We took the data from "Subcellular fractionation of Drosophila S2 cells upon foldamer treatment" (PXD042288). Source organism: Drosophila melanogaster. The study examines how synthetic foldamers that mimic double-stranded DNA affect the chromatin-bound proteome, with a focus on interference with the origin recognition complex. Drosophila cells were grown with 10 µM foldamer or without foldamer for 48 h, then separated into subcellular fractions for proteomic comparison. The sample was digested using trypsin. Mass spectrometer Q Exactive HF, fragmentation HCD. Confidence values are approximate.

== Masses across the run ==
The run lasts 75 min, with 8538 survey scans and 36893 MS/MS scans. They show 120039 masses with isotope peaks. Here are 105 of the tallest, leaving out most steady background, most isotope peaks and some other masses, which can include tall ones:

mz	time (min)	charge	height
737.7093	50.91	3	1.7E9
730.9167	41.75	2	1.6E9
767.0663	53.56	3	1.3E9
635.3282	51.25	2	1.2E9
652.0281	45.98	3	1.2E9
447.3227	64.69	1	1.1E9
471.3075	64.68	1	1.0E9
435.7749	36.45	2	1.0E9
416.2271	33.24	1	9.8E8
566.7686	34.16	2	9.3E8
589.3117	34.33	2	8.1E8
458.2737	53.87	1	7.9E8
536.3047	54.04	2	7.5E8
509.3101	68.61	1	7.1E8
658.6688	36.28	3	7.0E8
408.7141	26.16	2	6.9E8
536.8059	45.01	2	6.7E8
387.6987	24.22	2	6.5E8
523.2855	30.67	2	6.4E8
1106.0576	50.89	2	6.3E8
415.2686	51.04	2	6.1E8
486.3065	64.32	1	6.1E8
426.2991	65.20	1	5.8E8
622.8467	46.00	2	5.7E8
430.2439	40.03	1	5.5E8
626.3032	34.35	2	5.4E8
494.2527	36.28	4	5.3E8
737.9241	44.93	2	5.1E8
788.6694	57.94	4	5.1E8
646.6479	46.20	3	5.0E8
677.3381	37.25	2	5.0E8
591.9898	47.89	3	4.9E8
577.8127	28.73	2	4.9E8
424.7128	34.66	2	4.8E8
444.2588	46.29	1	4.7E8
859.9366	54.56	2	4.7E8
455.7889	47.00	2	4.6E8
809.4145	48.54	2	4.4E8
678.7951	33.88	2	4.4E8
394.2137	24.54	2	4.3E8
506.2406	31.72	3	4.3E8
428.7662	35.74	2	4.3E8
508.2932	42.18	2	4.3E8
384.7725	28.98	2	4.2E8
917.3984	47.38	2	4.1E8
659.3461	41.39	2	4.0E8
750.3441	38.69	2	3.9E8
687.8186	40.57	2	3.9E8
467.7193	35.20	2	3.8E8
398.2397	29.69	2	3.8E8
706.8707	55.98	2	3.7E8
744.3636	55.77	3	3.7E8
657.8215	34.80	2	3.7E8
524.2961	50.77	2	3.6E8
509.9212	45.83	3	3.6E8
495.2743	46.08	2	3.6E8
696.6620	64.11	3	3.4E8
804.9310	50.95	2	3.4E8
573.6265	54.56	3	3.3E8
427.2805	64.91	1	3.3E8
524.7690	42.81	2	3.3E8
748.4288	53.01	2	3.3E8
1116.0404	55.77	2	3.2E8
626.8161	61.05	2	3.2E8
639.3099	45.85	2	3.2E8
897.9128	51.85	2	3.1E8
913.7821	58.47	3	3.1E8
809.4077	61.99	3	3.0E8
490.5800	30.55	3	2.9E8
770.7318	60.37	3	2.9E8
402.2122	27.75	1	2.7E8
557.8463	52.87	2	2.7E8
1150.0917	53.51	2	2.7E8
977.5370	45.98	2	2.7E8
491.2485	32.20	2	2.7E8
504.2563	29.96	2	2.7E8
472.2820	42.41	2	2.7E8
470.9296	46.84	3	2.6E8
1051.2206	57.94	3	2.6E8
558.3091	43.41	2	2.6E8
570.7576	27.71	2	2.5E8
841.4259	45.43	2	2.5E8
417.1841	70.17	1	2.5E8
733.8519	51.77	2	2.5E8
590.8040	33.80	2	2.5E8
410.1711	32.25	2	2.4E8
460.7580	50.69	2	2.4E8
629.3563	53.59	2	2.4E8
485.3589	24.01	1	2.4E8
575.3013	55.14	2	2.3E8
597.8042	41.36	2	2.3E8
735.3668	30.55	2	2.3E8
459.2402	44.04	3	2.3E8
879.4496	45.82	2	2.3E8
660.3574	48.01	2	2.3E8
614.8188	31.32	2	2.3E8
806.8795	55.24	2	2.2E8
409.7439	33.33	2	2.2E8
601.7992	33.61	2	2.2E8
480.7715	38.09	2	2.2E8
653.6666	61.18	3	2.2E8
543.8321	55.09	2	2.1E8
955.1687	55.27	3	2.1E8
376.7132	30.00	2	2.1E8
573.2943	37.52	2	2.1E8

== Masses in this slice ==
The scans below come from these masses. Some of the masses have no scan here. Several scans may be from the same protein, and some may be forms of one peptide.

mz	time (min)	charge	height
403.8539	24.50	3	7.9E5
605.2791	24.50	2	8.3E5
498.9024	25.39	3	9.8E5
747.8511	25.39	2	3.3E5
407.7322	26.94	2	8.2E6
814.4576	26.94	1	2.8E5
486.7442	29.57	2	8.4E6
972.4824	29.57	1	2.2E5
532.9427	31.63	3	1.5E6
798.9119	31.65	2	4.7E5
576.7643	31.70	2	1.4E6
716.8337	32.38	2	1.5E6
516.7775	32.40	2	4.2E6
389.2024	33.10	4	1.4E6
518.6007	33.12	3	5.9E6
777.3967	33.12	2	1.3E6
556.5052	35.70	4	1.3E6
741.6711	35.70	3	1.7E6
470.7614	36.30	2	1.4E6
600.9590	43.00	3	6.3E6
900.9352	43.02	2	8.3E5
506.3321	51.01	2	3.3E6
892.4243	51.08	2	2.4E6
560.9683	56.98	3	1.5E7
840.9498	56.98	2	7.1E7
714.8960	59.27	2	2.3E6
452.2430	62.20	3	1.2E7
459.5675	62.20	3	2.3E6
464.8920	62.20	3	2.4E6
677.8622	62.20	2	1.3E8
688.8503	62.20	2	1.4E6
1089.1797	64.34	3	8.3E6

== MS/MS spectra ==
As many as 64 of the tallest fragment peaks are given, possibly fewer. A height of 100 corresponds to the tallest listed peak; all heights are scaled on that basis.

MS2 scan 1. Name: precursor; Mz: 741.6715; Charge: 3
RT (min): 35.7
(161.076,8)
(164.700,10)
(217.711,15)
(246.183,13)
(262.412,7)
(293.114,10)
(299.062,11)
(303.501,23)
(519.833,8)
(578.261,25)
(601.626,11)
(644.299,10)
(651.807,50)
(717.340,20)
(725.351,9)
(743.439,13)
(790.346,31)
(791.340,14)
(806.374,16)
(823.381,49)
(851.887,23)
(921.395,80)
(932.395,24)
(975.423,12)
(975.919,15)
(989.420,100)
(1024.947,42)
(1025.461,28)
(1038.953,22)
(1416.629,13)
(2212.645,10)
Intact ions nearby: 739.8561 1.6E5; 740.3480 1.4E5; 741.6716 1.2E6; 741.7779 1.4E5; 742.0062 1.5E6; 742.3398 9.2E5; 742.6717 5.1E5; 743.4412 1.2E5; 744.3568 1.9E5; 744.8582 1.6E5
Peak labels:
y_2	246.183
b_2	293.114
y_5	578.261
b_10-17^2	644.299
y_11^2	651.807
b_11^2	717.340
y_7	790.346
b_6	806.374
b_13^2	823.381
b_14^2	851.887
b_7	921.395
b_15^2	932.395
b_16^2	989.420
b_17^2	1038.953
b_11-17	1416.629
Peptide matches: {"YEELRDDNRLEPDGC[+58.0055]NVK": 0.90}

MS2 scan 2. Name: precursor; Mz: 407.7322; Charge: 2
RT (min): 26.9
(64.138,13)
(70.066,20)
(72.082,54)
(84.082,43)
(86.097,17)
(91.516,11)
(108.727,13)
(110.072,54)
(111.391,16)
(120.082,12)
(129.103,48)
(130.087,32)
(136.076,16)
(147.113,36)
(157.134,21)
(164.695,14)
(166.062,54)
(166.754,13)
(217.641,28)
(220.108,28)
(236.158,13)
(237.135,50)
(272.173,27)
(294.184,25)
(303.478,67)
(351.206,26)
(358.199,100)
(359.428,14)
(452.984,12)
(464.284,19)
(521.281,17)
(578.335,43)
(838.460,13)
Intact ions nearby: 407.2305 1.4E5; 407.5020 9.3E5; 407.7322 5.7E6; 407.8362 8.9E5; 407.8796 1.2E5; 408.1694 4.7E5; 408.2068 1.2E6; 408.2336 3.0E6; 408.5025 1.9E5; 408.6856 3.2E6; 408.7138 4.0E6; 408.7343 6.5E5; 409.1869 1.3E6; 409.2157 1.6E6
Peak labels:
imm(V)	72.082
imm(K-17)	84.082
imm(L/I)	86.097
imm(H)	110.072
imm(F)	120.082
y_1-18	129.103
y_1-17	130.087
y_1	147.113
b_2	237.135
y_2	294.184
y_3	351.206
y_6^2	358.199
y_4	464.284
b_5	521.281
y_5	578.335
Peptide matches: {"VHNIGFK": 0.99}

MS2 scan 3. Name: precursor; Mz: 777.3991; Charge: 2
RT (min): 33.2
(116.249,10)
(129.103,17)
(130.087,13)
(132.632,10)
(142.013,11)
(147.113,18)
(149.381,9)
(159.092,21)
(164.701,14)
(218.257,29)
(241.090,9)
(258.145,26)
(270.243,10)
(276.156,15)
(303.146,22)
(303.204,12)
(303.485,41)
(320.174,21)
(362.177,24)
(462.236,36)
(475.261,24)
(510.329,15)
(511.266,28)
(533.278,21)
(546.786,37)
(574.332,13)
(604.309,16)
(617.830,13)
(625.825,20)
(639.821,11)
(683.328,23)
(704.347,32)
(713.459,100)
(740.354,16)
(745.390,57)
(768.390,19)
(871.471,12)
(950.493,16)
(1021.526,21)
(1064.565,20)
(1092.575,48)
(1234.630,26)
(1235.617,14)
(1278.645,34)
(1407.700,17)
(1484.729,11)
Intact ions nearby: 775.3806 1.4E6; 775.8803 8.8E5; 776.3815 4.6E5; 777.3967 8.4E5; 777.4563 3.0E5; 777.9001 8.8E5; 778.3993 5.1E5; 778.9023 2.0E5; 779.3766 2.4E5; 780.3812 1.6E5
Peak labels:
y_1-18	129.103
y_1-17	130.087
y_1	147.113
imm(W)	159.092
y_2-18	258.145
y_2	276.156
b_2-17	303.146
b_2	320.174
y_3	462.236
b_9^2	511.266
y_4	533.278
b_10^2	546.786
y_5	604.309
b_11^2	639.821
b_5	683.328
b_12^2	704.347
b_6	740.354
p-18^2	768.390
y_8	871.471
b_8	950.493
b_9	1021.526
a_10	1064.565
b_10	1092.575
y_11	1234.630
b_11	1278.645
b_12	1407.700
Peptide matches: {"YRPEHGPIAAWEK": 0.99}

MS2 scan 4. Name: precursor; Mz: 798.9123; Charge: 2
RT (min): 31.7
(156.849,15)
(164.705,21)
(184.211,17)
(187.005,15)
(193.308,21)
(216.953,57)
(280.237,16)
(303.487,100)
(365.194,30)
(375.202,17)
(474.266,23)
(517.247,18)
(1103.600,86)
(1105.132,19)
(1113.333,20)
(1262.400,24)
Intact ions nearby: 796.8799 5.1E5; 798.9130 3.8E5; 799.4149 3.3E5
Peak labels:
b_3	365.194
y_4	375.202
y_5	474.266
y_10	1103.600
Peptide matches: {"INHEPQYQIVGGNK": 0.90}

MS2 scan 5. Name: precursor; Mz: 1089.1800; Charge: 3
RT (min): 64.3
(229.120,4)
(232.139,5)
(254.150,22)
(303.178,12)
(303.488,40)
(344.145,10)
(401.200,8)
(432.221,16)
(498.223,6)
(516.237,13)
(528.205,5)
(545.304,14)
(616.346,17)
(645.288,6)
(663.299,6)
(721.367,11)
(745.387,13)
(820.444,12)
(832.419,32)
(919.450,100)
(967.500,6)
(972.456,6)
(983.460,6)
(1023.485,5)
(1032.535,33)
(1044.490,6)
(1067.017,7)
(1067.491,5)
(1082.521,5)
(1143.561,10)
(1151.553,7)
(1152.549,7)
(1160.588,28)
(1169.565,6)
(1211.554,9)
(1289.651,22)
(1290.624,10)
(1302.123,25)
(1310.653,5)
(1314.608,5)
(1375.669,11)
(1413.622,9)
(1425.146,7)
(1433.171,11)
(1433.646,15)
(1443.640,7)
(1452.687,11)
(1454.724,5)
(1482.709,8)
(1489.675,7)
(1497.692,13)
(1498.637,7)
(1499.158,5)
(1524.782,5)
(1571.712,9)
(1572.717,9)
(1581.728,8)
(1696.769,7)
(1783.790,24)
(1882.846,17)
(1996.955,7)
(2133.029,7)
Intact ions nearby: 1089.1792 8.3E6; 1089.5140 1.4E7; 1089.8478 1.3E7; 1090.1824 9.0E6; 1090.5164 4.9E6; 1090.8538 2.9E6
Peak labels:
VE internal	229.120
y_2	232.139
b_3-18	254.150
y_3	303.178
VED internal	344.145
b_4	401.200
y_4	432.221
b_5-18	498.223
b_5	516.237
y_5	545.304
y_6	616.346
b_6-18	645.288
b_6	663.299
PLC[+58.0055]VHL internal	721.367
y_7	745.387
y_8	832.419
y_9	919.450
y_10	1032.535
y_19^2	1067.017
y_11-17	1143.561
y_11	1160.588
y_12	1289.651
y_23^2	1302.123
y_24^2	1375.669
y_25^2	1433.171
y_13	1452.687
b_13	1482.709
y_26^2	1497.692
y_14	1581.728
y_15	1696.769
y_16	1783.790
y_17	1882.846
y_19	2133.029
Peptide matches: {"ATVEDFPLC[+58.0055]VHLVSDEYEQLSSEALEAGR": 0.90}

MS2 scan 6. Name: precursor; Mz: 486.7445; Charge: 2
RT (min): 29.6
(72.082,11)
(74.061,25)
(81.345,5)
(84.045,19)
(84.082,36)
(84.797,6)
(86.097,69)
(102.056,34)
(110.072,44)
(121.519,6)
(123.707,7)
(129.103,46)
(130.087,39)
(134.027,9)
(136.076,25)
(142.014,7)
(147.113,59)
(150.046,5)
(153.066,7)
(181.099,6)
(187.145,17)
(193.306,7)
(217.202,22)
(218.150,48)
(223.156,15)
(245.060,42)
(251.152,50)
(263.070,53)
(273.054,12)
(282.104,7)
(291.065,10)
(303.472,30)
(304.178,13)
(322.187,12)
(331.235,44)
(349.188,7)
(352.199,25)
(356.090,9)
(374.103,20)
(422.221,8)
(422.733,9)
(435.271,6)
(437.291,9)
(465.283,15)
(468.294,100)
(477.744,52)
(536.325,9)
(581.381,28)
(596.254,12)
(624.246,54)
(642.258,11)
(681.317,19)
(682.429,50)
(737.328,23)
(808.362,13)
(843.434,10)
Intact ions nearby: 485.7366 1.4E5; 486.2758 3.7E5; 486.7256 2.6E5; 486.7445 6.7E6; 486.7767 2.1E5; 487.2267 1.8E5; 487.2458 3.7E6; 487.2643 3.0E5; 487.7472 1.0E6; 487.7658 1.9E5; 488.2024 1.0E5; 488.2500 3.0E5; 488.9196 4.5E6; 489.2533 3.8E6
Peak labels:
imm(T)	74.061
imm(E-18)	84.045
imm(K-17)	84.082
imm(L/I)	86.097
a_1	102.056
imm(H)	110.072
y_1-18	129.103
y_1-17	130.087
y_1	147.113
y_2	218.150
IH-28 internal	223.156
IH internal	251.152
a_2	263.070
b_2-18	273.054
b_2	291.065
HLA internal	322.187
y_3	331.235
TIH internal	352.199
b_3-18	374.103
y_7^2	422.221
IHLA internal	435.271
TIHL internal	465.283
y_4	468.294
p-18^2	477.744
y_5	581.381
b_5-18	624.246
b_5	642.258
y_6	682.429
b_6-18	737.328
b_7-18	808.362
y_7	843.434
Peptide matches: {"EC[+58.0055]TIHLAK": 0.90}

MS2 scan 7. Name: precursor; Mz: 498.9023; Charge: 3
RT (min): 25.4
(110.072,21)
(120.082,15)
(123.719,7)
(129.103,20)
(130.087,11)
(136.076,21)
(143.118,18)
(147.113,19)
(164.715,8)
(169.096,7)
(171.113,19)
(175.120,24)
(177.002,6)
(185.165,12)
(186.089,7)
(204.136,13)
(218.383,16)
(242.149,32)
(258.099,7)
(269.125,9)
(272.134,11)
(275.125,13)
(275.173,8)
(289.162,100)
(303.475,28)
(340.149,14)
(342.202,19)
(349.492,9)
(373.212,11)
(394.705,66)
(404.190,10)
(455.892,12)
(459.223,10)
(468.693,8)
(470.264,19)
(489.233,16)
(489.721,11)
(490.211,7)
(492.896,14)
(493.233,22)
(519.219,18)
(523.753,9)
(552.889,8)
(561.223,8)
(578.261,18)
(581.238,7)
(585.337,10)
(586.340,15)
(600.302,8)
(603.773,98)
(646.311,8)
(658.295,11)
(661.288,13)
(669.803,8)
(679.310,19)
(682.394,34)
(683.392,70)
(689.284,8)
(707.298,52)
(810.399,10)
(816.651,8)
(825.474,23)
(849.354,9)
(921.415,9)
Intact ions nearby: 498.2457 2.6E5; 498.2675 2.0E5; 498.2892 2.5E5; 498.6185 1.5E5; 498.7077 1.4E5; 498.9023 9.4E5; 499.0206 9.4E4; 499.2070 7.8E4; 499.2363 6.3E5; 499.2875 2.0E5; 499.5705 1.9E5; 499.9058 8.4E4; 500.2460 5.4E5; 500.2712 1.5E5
Peak labels:
imm(Y)	136.076
y_1	175.120
b_2-17	269.125
y_2-17	272.134
y_2	289.162
y_6^2	394.705
y_3	404.190
y_10^3	455.892
y_7^2	459.223
p-18^3	492.896
p-17^3	493.233
y_4	519.219
y_8^2	523.753
b_4-17	561.223
b_4	578.261
b_9^2	603.773
y_5-17	658.295
a_5	679.310
b_5-18	689.284
b_5	707.298
Peptide matches: {"ERYEELRDDNR": 0.99}

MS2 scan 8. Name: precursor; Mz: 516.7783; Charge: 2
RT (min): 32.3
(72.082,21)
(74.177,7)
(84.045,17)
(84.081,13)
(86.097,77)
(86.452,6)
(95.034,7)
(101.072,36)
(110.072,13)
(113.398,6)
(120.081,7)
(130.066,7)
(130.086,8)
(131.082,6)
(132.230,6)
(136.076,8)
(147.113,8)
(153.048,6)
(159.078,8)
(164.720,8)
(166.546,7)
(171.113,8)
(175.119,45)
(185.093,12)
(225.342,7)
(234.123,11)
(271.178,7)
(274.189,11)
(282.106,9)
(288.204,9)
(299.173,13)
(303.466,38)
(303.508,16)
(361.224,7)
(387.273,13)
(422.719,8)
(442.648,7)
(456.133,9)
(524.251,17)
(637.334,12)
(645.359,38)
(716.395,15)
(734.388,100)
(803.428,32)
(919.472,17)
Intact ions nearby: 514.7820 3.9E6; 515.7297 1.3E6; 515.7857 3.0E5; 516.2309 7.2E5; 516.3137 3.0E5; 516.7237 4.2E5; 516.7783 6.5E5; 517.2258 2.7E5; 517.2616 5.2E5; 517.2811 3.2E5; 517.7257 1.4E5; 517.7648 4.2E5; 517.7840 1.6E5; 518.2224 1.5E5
Peak labels:
imm(V)	72.082
imm(Q-17)	84.045
imm(L/I)	86.097
imm(Q)	101.072
b_2	171.113
y_1	175.119
a_3	271.178
y_2	274.189
b_3	299.173
y_3	361.224
y_7-18^2	422.719
y_4	524.251
y_5	637.334
y_6	734.388
y_8	919.472
Peptide matches: {"IGQPIM(+31.99)SVR": 0.90}

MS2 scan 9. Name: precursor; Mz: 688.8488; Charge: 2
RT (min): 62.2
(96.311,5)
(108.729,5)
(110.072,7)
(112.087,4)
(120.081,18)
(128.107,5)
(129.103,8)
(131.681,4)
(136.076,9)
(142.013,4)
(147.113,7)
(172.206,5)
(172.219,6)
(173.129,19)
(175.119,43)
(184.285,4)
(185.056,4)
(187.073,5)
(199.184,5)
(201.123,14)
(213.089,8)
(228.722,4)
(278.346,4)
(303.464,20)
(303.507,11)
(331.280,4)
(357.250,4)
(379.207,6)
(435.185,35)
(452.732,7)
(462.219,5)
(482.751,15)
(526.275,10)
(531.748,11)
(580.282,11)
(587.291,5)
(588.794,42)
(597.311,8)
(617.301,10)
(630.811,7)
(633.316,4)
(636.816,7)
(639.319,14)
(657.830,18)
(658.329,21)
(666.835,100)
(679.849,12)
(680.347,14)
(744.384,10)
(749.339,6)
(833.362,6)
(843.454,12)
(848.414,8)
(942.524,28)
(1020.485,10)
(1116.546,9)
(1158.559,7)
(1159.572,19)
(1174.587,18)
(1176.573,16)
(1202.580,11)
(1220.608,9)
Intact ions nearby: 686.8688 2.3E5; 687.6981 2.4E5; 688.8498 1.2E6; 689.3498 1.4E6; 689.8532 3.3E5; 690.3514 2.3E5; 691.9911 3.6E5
Peak labels:
imm(R-17)	112.087
imm(F)	120.081
a_2	173.129
y_1	175.119
b_2	201.123
y_3	379.207
b_4	435.185
y_4	526.275
y_9-17^2	531.748
y_5-17	580.282
y_10^2	588.794
y_5	597.311
y_11-17^2	630.811
b_6	633.316
y_11^2	639.319
p-18^2	679.849
p-17^2	680.347
y_6	744.384
y_7	843.454
y_8	942.524
y_10-18	1158.559
y_10-17	1159.572
a_11	1174.587
y_10	1176.573
b_11	1202.580
Peptide matches: {"VTPDVVFAFGFR plus a sodium ion in place of a proton (+21.982 Da), site not determined": 0.90}

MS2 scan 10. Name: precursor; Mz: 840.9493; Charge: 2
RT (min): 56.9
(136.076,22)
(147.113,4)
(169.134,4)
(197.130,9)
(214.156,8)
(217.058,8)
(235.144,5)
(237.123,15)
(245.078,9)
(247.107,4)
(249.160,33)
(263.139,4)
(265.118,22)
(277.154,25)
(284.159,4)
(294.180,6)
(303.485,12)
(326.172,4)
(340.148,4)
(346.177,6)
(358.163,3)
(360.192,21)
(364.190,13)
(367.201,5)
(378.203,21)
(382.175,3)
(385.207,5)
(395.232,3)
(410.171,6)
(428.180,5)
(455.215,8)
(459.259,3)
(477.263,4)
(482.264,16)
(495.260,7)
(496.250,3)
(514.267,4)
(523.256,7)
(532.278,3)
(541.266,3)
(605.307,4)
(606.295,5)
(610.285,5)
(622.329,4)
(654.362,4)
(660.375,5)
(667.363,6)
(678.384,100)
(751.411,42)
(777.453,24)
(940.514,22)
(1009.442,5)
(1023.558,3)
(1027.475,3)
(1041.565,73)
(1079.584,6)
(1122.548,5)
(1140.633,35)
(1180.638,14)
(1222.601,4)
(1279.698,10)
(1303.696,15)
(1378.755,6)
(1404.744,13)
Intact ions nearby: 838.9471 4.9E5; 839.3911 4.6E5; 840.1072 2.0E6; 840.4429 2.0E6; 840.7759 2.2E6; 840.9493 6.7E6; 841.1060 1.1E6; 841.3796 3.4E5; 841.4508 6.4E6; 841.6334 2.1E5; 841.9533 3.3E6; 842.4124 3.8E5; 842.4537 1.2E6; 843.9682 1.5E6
Peak labels:
imm(Y)	136.076
y_1	147.113
VP-28 internal	169.134
VP internal	197.130
YV-28 internal	235.144
YT-28 internal	237.123
YT-18 internal	247.107
a_2	249.160
YV internal	263.139
YT internal	265.118
b_2	277.154
PVS internal	284.159
y_2	294.180
TYV-18 internal	346.177
b_3-18	360.192
TYV internal	364.190
b_3	378.203
PVST internal	385.207
y_3	395.232
YTY-18 internal	410.171
YTY internal	428.180
YVPV internal	459.259
y_4	482.264
b_4-18	523.256
PVSTF internal	532.278
b_4	541.266
b_5-18	622.329
y_6-18	660.375
y_6	678.384
y_7	777.453
y_8	940.514
y_9-18	1023.558
y_9	1041.565
y_10	1140.633
y_11	1303.696
y_12	1404.744
Peptide matches: {"LYTYVTYVPVSTFK": 0.99}
Probable co-eluting peptide: QLDESPIDEIVVTNTIPHEIQK (3+, m/z 840.11): y_5 654.362, y_6 751.411, y_9 1079.584, y_10 1180.638, y_11 1279.698

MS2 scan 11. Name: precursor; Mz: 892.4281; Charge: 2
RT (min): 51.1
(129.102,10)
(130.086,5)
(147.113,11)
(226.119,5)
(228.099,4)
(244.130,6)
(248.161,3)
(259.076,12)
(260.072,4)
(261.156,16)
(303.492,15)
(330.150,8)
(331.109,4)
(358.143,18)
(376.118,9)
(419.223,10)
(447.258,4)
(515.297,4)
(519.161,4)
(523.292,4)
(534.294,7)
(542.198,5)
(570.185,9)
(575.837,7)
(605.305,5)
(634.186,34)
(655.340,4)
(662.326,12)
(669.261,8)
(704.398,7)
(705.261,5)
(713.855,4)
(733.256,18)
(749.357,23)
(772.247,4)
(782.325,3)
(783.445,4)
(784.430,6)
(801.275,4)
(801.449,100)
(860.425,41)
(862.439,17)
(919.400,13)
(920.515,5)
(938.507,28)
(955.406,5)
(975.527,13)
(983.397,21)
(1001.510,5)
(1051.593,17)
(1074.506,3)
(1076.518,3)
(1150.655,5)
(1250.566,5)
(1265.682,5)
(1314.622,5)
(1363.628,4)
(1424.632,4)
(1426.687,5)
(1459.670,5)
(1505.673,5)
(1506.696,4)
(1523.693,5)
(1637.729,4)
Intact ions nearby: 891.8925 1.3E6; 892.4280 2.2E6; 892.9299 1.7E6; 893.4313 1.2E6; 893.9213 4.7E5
Peak labels:
y_1-18	129.102
y_1-17	130.086
y_1	147.113
y_2-17	244.130
b_2	259.076
y_2	261.156
a_3	330.150
b_3	358.143
VC[+58.0055]D internal	376.118
y_4	447.258
b_4	519.161
y_5	534.294
b_5-64	570.185
y_11^2	575.837
b_5	634.186
b_6-64	669.261
y_7	704.398
a_6	705.261
y_13^2	713.855
b_6	733.256
y_8-18	783.445
y_8-17	784.430
y_8	801.449
p-64^2	860.425
b_8-64	919.400
y_9	938.507
a_8	955.406
b_8	983.397
y_10	1051.593
y_11	1150.655
b_11	1250.566
y_12	1265.682
b_13	1424.632
y_13	1426.687
b_14-18	1505.673
b_14	1523.693
b_15	1637.729
Peptide matches: {"[-17.0265]-QM[+15.9949]VC[+58.0055]DVLHPGLSSVNK": 0.90}

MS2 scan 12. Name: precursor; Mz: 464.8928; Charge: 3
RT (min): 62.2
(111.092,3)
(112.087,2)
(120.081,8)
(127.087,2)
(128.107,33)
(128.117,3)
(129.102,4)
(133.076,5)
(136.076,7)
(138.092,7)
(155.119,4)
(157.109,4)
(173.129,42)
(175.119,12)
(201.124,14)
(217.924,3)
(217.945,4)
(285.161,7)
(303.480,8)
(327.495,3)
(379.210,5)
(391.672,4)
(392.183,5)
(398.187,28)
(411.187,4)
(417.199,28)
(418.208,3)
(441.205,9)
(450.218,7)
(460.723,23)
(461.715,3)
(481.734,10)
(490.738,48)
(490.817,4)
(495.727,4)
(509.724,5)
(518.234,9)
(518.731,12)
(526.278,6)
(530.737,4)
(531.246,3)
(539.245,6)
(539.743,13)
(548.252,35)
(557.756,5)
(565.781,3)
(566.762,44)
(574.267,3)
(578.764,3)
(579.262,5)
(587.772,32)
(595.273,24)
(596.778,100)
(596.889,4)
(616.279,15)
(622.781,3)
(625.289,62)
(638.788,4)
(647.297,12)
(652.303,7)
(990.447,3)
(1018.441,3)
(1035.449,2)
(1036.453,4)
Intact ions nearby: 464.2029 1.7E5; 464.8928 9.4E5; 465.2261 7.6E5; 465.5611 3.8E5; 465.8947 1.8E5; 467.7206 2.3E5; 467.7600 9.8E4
Peak labels: no assignments
Peptide matches: unassigned

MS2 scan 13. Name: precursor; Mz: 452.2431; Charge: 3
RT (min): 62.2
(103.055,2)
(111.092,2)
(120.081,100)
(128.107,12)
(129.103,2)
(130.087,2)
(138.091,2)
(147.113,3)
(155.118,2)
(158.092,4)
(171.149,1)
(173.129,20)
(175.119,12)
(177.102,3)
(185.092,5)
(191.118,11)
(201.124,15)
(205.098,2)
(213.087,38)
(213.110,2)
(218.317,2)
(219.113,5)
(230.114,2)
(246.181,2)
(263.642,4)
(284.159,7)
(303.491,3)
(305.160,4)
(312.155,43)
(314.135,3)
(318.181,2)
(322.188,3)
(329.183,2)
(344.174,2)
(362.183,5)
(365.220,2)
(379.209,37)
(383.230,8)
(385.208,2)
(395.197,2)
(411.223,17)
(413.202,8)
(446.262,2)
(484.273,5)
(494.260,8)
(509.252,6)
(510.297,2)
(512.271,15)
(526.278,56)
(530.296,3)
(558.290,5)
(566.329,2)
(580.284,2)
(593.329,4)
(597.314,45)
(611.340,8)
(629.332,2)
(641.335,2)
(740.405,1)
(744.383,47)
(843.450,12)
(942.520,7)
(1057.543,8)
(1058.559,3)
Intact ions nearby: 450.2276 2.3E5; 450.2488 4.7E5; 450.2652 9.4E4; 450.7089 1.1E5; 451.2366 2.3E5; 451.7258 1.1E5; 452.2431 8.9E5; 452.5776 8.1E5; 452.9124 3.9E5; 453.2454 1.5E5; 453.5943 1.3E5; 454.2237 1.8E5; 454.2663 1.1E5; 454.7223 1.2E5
Relative to scan 9, the neutral mass is about 21.98 Da lighter. Shared peaks include scan 9's b_2, y_1, y_3, y_4, y_5, y_6, y_7 and y_8. Shifted by that mass: that scan's b_4 to 413.202, b_6 to 611.340.
Peak labels:
imm(F)	120.081
y_1-17	158.092
a_2	173.129
y_1	175.119
FG-28 internal	177.102
PD-28 internal	185.092
FA-28 internal	191.118
b_2	201.124
FG internal	205.098
PD internal	213.087
FA internal	219.113
y_4^2	263.642
y_2-17	305.160
PDV internal	312.155
TPD internal	314.135
VFA internal	318.181
y_2	322.188
y_3-17	362.183
y_3	379.209
a_4	385.208
b_4-18	395.197
PDVV internal	411.223
b_4	413.202
a_5	484.273
b_5-18	494.260
y_4-17	509.252
b_5	512.271
y_4	526.278
PDVVF internal	558.290
y_5-17	580.284
b_6-18	593.329
y_5	597.314
b_6	611.340
PDVVFA internal	629.332
b_7-18	740.405
y_6	744.383
y_7	843.450
y_8	942.520
y_9	1057.543
Peptide matches: {"VTPDVVFAFGFR": 0.99}

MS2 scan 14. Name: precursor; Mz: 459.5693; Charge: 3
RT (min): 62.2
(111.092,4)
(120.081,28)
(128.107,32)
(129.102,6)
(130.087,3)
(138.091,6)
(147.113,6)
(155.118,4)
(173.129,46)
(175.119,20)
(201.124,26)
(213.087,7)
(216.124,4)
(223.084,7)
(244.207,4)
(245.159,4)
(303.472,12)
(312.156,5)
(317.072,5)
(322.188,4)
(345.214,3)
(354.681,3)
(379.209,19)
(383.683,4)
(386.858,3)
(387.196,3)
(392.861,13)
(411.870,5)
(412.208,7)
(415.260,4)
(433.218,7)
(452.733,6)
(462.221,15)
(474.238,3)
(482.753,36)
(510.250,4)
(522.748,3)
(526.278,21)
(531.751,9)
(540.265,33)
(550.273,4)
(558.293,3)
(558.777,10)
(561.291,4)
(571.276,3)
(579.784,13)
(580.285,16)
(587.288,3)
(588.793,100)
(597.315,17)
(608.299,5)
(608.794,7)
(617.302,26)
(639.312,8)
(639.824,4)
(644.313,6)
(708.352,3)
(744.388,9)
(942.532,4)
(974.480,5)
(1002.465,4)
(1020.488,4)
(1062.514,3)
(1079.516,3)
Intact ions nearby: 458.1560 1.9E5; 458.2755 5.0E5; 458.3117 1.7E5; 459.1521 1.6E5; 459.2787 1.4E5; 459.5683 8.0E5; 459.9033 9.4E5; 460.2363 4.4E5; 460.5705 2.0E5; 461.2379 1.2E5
Same neutral mass as scan 9, at another charge and at about the same time. Shared peaks include scan 9's y_1, y_3, y_4, y_5, y_6, y_8, y_10^2 and y_11^2.
Peak labels:
imm(F)	120.081
a_2	173.129
y_1	175.119
b_2	201.124
y_2	322.188
y_3	379.209
y_4	526.278
y_9-17^2	531.751
y_9^2	540.265
y_10-18^2	579.784
y_5-17	580.285
y_10^2	588.793
y_5	597.315
y_11^2	639.312
y_6	744.388
y_8	942.532
y_9-17	1062.514
y_9	1079.516
Peptide matches: {"VTPDVVFAFGFR with a sodium ion in place of a proton (+21.982 Da) (unlocalised)": 0.90}

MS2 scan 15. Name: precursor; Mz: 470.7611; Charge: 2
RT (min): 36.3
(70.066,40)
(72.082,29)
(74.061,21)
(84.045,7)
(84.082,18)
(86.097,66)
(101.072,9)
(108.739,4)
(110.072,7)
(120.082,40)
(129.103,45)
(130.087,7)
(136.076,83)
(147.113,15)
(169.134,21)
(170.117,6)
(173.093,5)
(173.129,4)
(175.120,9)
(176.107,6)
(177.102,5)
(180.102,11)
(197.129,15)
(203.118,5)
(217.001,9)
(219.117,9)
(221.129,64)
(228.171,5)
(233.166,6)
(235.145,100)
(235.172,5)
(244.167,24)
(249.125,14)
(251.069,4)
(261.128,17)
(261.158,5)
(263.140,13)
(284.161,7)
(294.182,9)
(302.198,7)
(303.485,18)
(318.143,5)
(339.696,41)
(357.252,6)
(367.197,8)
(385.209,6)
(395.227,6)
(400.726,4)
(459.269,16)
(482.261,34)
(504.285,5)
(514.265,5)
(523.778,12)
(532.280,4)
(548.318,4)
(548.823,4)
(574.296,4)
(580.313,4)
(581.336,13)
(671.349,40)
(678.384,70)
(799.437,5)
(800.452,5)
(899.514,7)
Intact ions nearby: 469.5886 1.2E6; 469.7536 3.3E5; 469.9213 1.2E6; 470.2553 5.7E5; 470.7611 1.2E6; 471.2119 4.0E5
Compared with scan 10, this peptide measures about 740.38 Da lighter. Shared peaks include scan 10's y_1, y_2, y_3, y_4 and y_6.
Peak labels:
imm(P)	70.066
imm(V)	72.082
imm(T)	74.061
imm(K-17)	84.082
imm(F)	120.082
y_1-18	129.103
y_1-17	130.087
imm(Y)	136.076
y_1	147.113
VP-28 internal	169.134
VP internal	197.129
TF-28 internal	221.129
a_2	235.145
TF internal	249.125
b_2	263.140
PVS internal	284.161
y_2	294.182
y_6^2	339.696
PVST internal	385.209
y_3	395.227
y_4	482.261
PVSTF internal	532.280
y_5	581.336
y_6	678.384
Peptide matches: {"YVPVSTFK": 0.99}

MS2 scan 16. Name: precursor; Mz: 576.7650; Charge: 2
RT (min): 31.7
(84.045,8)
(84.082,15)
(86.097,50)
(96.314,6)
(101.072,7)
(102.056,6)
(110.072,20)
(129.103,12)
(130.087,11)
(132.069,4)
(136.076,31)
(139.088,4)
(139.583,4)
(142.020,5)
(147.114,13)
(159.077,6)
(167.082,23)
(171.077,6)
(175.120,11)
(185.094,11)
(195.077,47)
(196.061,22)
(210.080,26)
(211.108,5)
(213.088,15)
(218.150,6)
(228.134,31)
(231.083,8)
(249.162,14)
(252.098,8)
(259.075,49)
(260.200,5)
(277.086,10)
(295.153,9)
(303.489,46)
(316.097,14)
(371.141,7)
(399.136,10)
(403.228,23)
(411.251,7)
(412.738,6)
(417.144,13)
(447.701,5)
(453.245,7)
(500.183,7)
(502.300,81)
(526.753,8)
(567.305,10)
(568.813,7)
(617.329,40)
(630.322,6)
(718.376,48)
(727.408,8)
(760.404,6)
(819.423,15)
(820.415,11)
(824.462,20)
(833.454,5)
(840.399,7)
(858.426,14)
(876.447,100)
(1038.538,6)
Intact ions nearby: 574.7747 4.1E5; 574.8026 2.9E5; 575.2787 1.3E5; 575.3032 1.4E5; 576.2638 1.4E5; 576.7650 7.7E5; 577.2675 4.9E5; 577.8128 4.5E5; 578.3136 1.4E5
Peak labels:
imm(E-18)	84.045
imm(L/I)	86.097
a_1	102.056
GT internal	159.077
b_2-64	213.088
b_2-18	259.075
b_2	277.086
b_3-18	316.097
y_3	403.228
b_4-18	417.144
y_4	502.300
y_5	617.329
y_6	718.376
y_7	819.423
y_8	876.447
Peptide matches: {"EM(+15.99)GTTDVRID": 0.99}

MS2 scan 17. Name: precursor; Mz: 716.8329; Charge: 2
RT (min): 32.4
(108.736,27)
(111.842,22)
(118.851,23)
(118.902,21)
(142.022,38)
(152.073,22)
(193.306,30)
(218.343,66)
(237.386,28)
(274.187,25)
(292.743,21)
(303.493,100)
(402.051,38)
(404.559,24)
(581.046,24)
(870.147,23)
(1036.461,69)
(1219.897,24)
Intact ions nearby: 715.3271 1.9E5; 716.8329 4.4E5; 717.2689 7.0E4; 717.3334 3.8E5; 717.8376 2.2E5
Peak labels: no assignments
Peptide matches: unassigned

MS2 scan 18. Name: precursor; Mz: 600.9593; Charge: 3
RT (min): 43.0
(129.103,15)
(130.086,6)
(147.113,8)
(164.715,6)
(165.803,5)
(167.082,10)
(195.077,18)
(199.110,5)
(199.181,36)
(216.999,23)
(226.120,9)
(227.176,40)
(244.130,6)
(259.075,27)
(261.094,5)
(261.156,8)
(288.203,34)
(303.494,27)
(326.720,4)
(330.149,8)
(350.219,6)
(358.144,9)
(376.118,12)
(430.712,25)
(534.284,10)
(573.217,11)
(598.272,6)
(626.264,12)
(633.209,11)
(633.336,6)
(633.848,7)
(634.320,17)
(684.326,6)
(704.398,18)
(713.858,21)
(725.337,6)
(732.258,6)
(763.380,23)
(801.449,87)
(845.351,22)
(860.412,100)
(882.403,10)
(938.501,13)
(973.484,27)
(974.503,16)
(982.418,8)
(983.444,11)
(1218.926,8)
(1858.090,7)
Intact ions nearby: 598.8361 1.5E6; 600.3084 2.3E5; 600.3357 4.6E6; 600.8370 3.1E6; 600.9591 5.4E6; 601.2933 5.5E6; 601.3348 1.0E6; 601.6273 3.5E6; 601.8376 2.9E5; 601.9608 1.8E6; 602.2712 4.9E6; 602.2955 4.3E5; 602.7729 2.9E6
Against scan 11, this peptide measures about 17.01 Da heavier. The peaks in common include scan 11's y_1, y_2, y_5, y_7, y_8, y_9 and y_13^2.
Peak labels:
y_1-18	129.103
y_1-17	130.086
y_1	147.113
y_2-17	244.130
b_2-17	259.075
y_2	261.156
VLH internal	350.219
b_3-17	358.144
VC[+58.0055]D internal	376.118
y_5	534.284
b_5-18	633.209
y_12^2	633.336
y_7	704.398
y_13^2	713.858
b_6-18	732.258
y_14^2	763.380
y_8	801.449
b_7-18	845.351
y_9	938.501
b_8-18	982.418
Peptide matches: {"QM[+15.9949]VC[+58.0055]DVLHPGLSSVNK": 0.90}

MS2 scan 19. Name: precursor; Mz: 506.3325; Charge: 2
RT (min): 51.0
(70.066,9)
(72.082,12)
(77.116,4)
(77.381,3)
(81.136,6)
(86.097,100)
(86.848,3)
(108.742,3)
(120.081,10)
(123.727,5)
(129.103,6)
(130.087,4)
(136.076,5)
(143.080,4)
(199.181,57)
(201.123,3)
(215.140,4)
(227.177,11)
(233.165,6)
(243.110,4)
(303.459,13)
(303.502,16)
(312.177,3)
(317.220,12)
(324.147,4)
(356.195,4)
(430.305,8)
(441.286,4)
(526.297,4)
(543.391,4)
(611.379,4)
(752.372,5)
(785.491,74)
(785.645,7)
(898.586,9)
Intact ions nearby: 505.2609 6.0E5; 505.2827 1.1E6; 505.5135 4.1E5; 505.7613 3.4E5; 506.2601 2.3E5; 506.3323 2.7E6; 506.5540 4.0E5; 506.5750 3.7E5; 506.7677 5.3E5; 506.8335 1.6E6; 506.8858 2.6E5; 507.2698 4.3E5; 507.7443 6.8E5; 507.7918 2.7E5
Peak labels:
imm(L/I)	86.097
y_1-18	129.103
y_1-17	130.087
a_2	199.181
b_2	227.177
GNA internal	243.110
y_3	317.220
IGNA internal	356.195
y_4	430.305
y_5	543.391
y_8	785.491
y_9	898.586
Peptide matches: {"LIGNALIGLK": 0.99}

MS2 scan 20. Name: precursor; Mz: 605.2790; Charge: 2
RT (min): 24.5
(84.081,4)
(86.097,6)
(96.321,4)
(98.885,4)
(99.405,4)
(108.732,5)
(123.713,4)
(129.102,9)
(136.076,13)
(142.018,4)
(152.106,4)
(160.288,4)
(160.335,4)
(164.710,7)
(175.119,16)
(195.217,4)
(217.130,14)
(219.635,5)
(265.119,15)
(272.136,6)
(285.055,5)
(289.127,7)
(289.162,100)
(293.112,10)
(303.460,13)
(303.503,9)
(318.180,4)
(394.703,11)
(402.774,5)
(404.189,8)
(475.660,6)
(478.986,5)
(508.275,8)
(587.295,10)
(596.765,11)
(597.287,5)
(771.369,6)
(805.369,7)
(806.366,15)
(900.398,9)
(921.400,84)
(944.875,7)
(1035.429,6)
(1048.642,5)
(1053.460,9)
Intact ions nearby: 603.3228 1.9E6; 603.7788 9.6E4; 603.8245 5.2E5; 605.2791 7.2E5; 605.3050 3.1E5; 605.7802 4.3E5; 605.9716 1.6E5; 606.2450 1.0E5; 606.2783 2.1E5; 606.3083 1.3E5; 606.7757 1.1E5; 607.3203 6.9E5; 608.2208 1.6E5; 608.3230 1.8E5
Compared with scan 7, this peptide measures about 285.14 Da lighter. Shared peaks include that scan's y_1, y_2, y_3 and y_6^2. Shifted by that mass: scan 7's b_4 to 293.112 (b_2 here).
Peak labels:
imm(L/I)	86.097
imm(Y)	136.076
y_1	175.119
a_2	265.119
y_2-17	272.136
y_2	289.162
b_2	293.112
y_6^2	394.703
y_3	404.189
p-17^2	596.765
y_6-17	771.369
b_6	806.366
b_7	921.400
b_8	1035.429
Peptide matches: {"YEELRDDNR": 0.98}

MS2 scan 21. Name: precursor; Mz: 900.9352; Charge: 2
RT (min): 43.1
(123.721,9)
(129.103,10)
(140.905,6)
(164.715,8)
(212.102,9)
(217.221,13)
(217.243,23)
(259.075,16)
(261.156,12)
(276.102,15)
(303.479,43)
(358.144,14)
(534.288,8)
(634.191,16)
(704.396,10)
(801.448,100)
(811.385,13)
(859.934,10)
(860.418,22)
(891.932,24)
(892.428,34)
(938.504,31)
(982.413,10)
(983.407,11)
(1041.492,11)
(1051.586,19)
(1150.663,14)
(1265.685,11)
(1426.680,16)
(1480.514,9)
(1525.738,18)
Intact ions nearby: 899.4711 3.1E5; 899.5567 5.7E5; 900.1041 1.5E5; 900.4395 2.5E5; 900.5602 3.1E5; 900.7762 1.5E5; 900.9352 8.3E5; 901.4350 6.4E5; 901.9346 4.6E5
Same neutral mass as scan 18, in a different charge state and at about the same time. The peaks in common include that scan's y_2, y_5, y_7, y_8 and y_9.
Peak labels:
y_1-18	129.103
b_2-64	212.102
b_2-17	259.075
y_2	261.156
b_2	276.102
b_3-17	358.144
y_5	534.288
b_5-17	634.191
y_7	704.396
y_8	801.448
p-18^2	891.932
p-17^2	892.428
y_9	938.504
b_8-18	982.413
b_8-17	983.407
y_10	1051.586
y_11	1150.663
y_12	1265.685
y_13	1426.680
y_14	1525.738
Peptide matches: {"QM[+15.9949]VC[+58.0055]DVLHPGLSSVNK": 0.90}

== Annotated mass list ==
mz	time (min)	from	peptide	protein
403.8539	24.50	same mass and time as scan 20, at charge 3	YEELRDDNR	RpL10
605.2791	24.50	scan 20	YEELRDDNR	RpL10
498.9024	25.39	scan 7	ERYEELRDDNR	RpL10
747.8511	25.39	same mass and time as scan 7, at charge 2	ERYEELRDDNR	RpL10
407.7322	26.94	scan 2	VHNIGFK	RpL31
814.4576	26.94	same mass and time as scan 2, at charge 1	VHNIGFK	RpL31
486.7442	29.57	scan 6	EC[+58.0055]TIHLAK	RpL31
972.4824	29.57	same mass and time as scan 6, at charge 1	EC[+58.0055]TIHLAK	RpL31
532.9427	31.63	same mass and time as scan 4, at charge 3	INHEPQYQIVGGNK	Indy
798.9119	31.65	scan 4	INHEPQYQIVGGNK	Indy
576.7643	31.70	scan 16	EM(+15.99)GTTDVRID	RpL31
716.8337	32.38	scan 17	unlabelled	-
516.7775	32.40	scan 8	IGQPIM(+31.99)SVR	RpL10
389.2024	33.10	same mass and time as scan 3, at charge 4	YRPEHGPIAAWEK	RpL10
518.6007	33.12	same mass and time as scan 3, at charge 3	YRPEHGPIAAWEK	RpL10
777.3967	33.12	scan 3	YRPEHGPIAAWEK	RpL10
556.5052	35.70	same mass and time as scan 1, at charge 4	YEELRDDNRLEPDGC[+58.0055]NVK	RpL10
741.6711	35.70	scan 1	YEELRDDNRLEPDGC[+58.0055]NVK	RpL10
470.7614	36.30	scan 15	YVPVSTFK	RpL31
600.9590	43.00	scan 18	QM[+15.9949]VC[+58.0055]DVLHPGLSSVNK	RpS24
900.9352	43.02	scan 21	QM[+15.9949]VC[+58.0055]DVLHPGLSSVNK	RpS24
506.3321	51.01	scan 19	LIGNALIGLK	Indy
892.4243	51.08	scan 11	[-17.0265]-QM[+15.9949]VC[+58.0055]DVLHPGLSSVNK	RpS24
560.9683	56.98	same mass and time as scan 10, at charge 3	LYTYVTYVPVSTFK	RpL31
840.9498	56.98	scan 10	LYTYVTYVPVSTFK	RpL31
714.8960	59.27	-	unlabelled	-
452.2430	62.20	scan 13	VTPDVVFAFGFR	RpS24
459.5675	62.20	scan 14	VTPDVVFAFGFR with a sodium ion in place of a proton (+21.982 Da); the site is not settled	RpS24
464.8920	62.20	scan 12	unlabelled	-
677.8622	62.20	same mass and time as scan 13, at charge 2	VTPDVVFAFGFR	RpS24
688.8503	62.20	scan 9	VTPDVVFAFGFR + a sodium ion in place of a proton (+21.982 Da) (site open)	RpS24
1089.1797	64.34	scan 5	ATVEDFPLC[+58.0055]VHLVSDEYEQLSSEALEAGR	RpL10

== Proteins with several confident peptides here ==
- Scans 1, 3, 5, 7, 8 and 20: 6 peptides of Large ribosomal subunit protein uL16 (RpL10, O61231). These scans cover residues 41-69, 131-139 and 179-211 of its 218 residues.
- Scans 2, 6, 10, 15 and 16: 5 peptides of Large ribosomal subunit protein eL31 (RpL31, Q9V597). These scans cover residues 21-28, 30-36, 53-62 and 99-112 of its 124 residues.
- Scans 4 and 19: 2 peptides of Protein I'm not dead yet (Indy, Q9VVT2). These scans cover residues 196-209 and 447-456 of its 590 residues.
- Scans 9, 11, 13, 14, 18 and 21: 2 peptides of 40S ribosomal protein S24 (RpS24, Q9W229). These scans cover residues 23-38 and 51-62 of its 131 residues.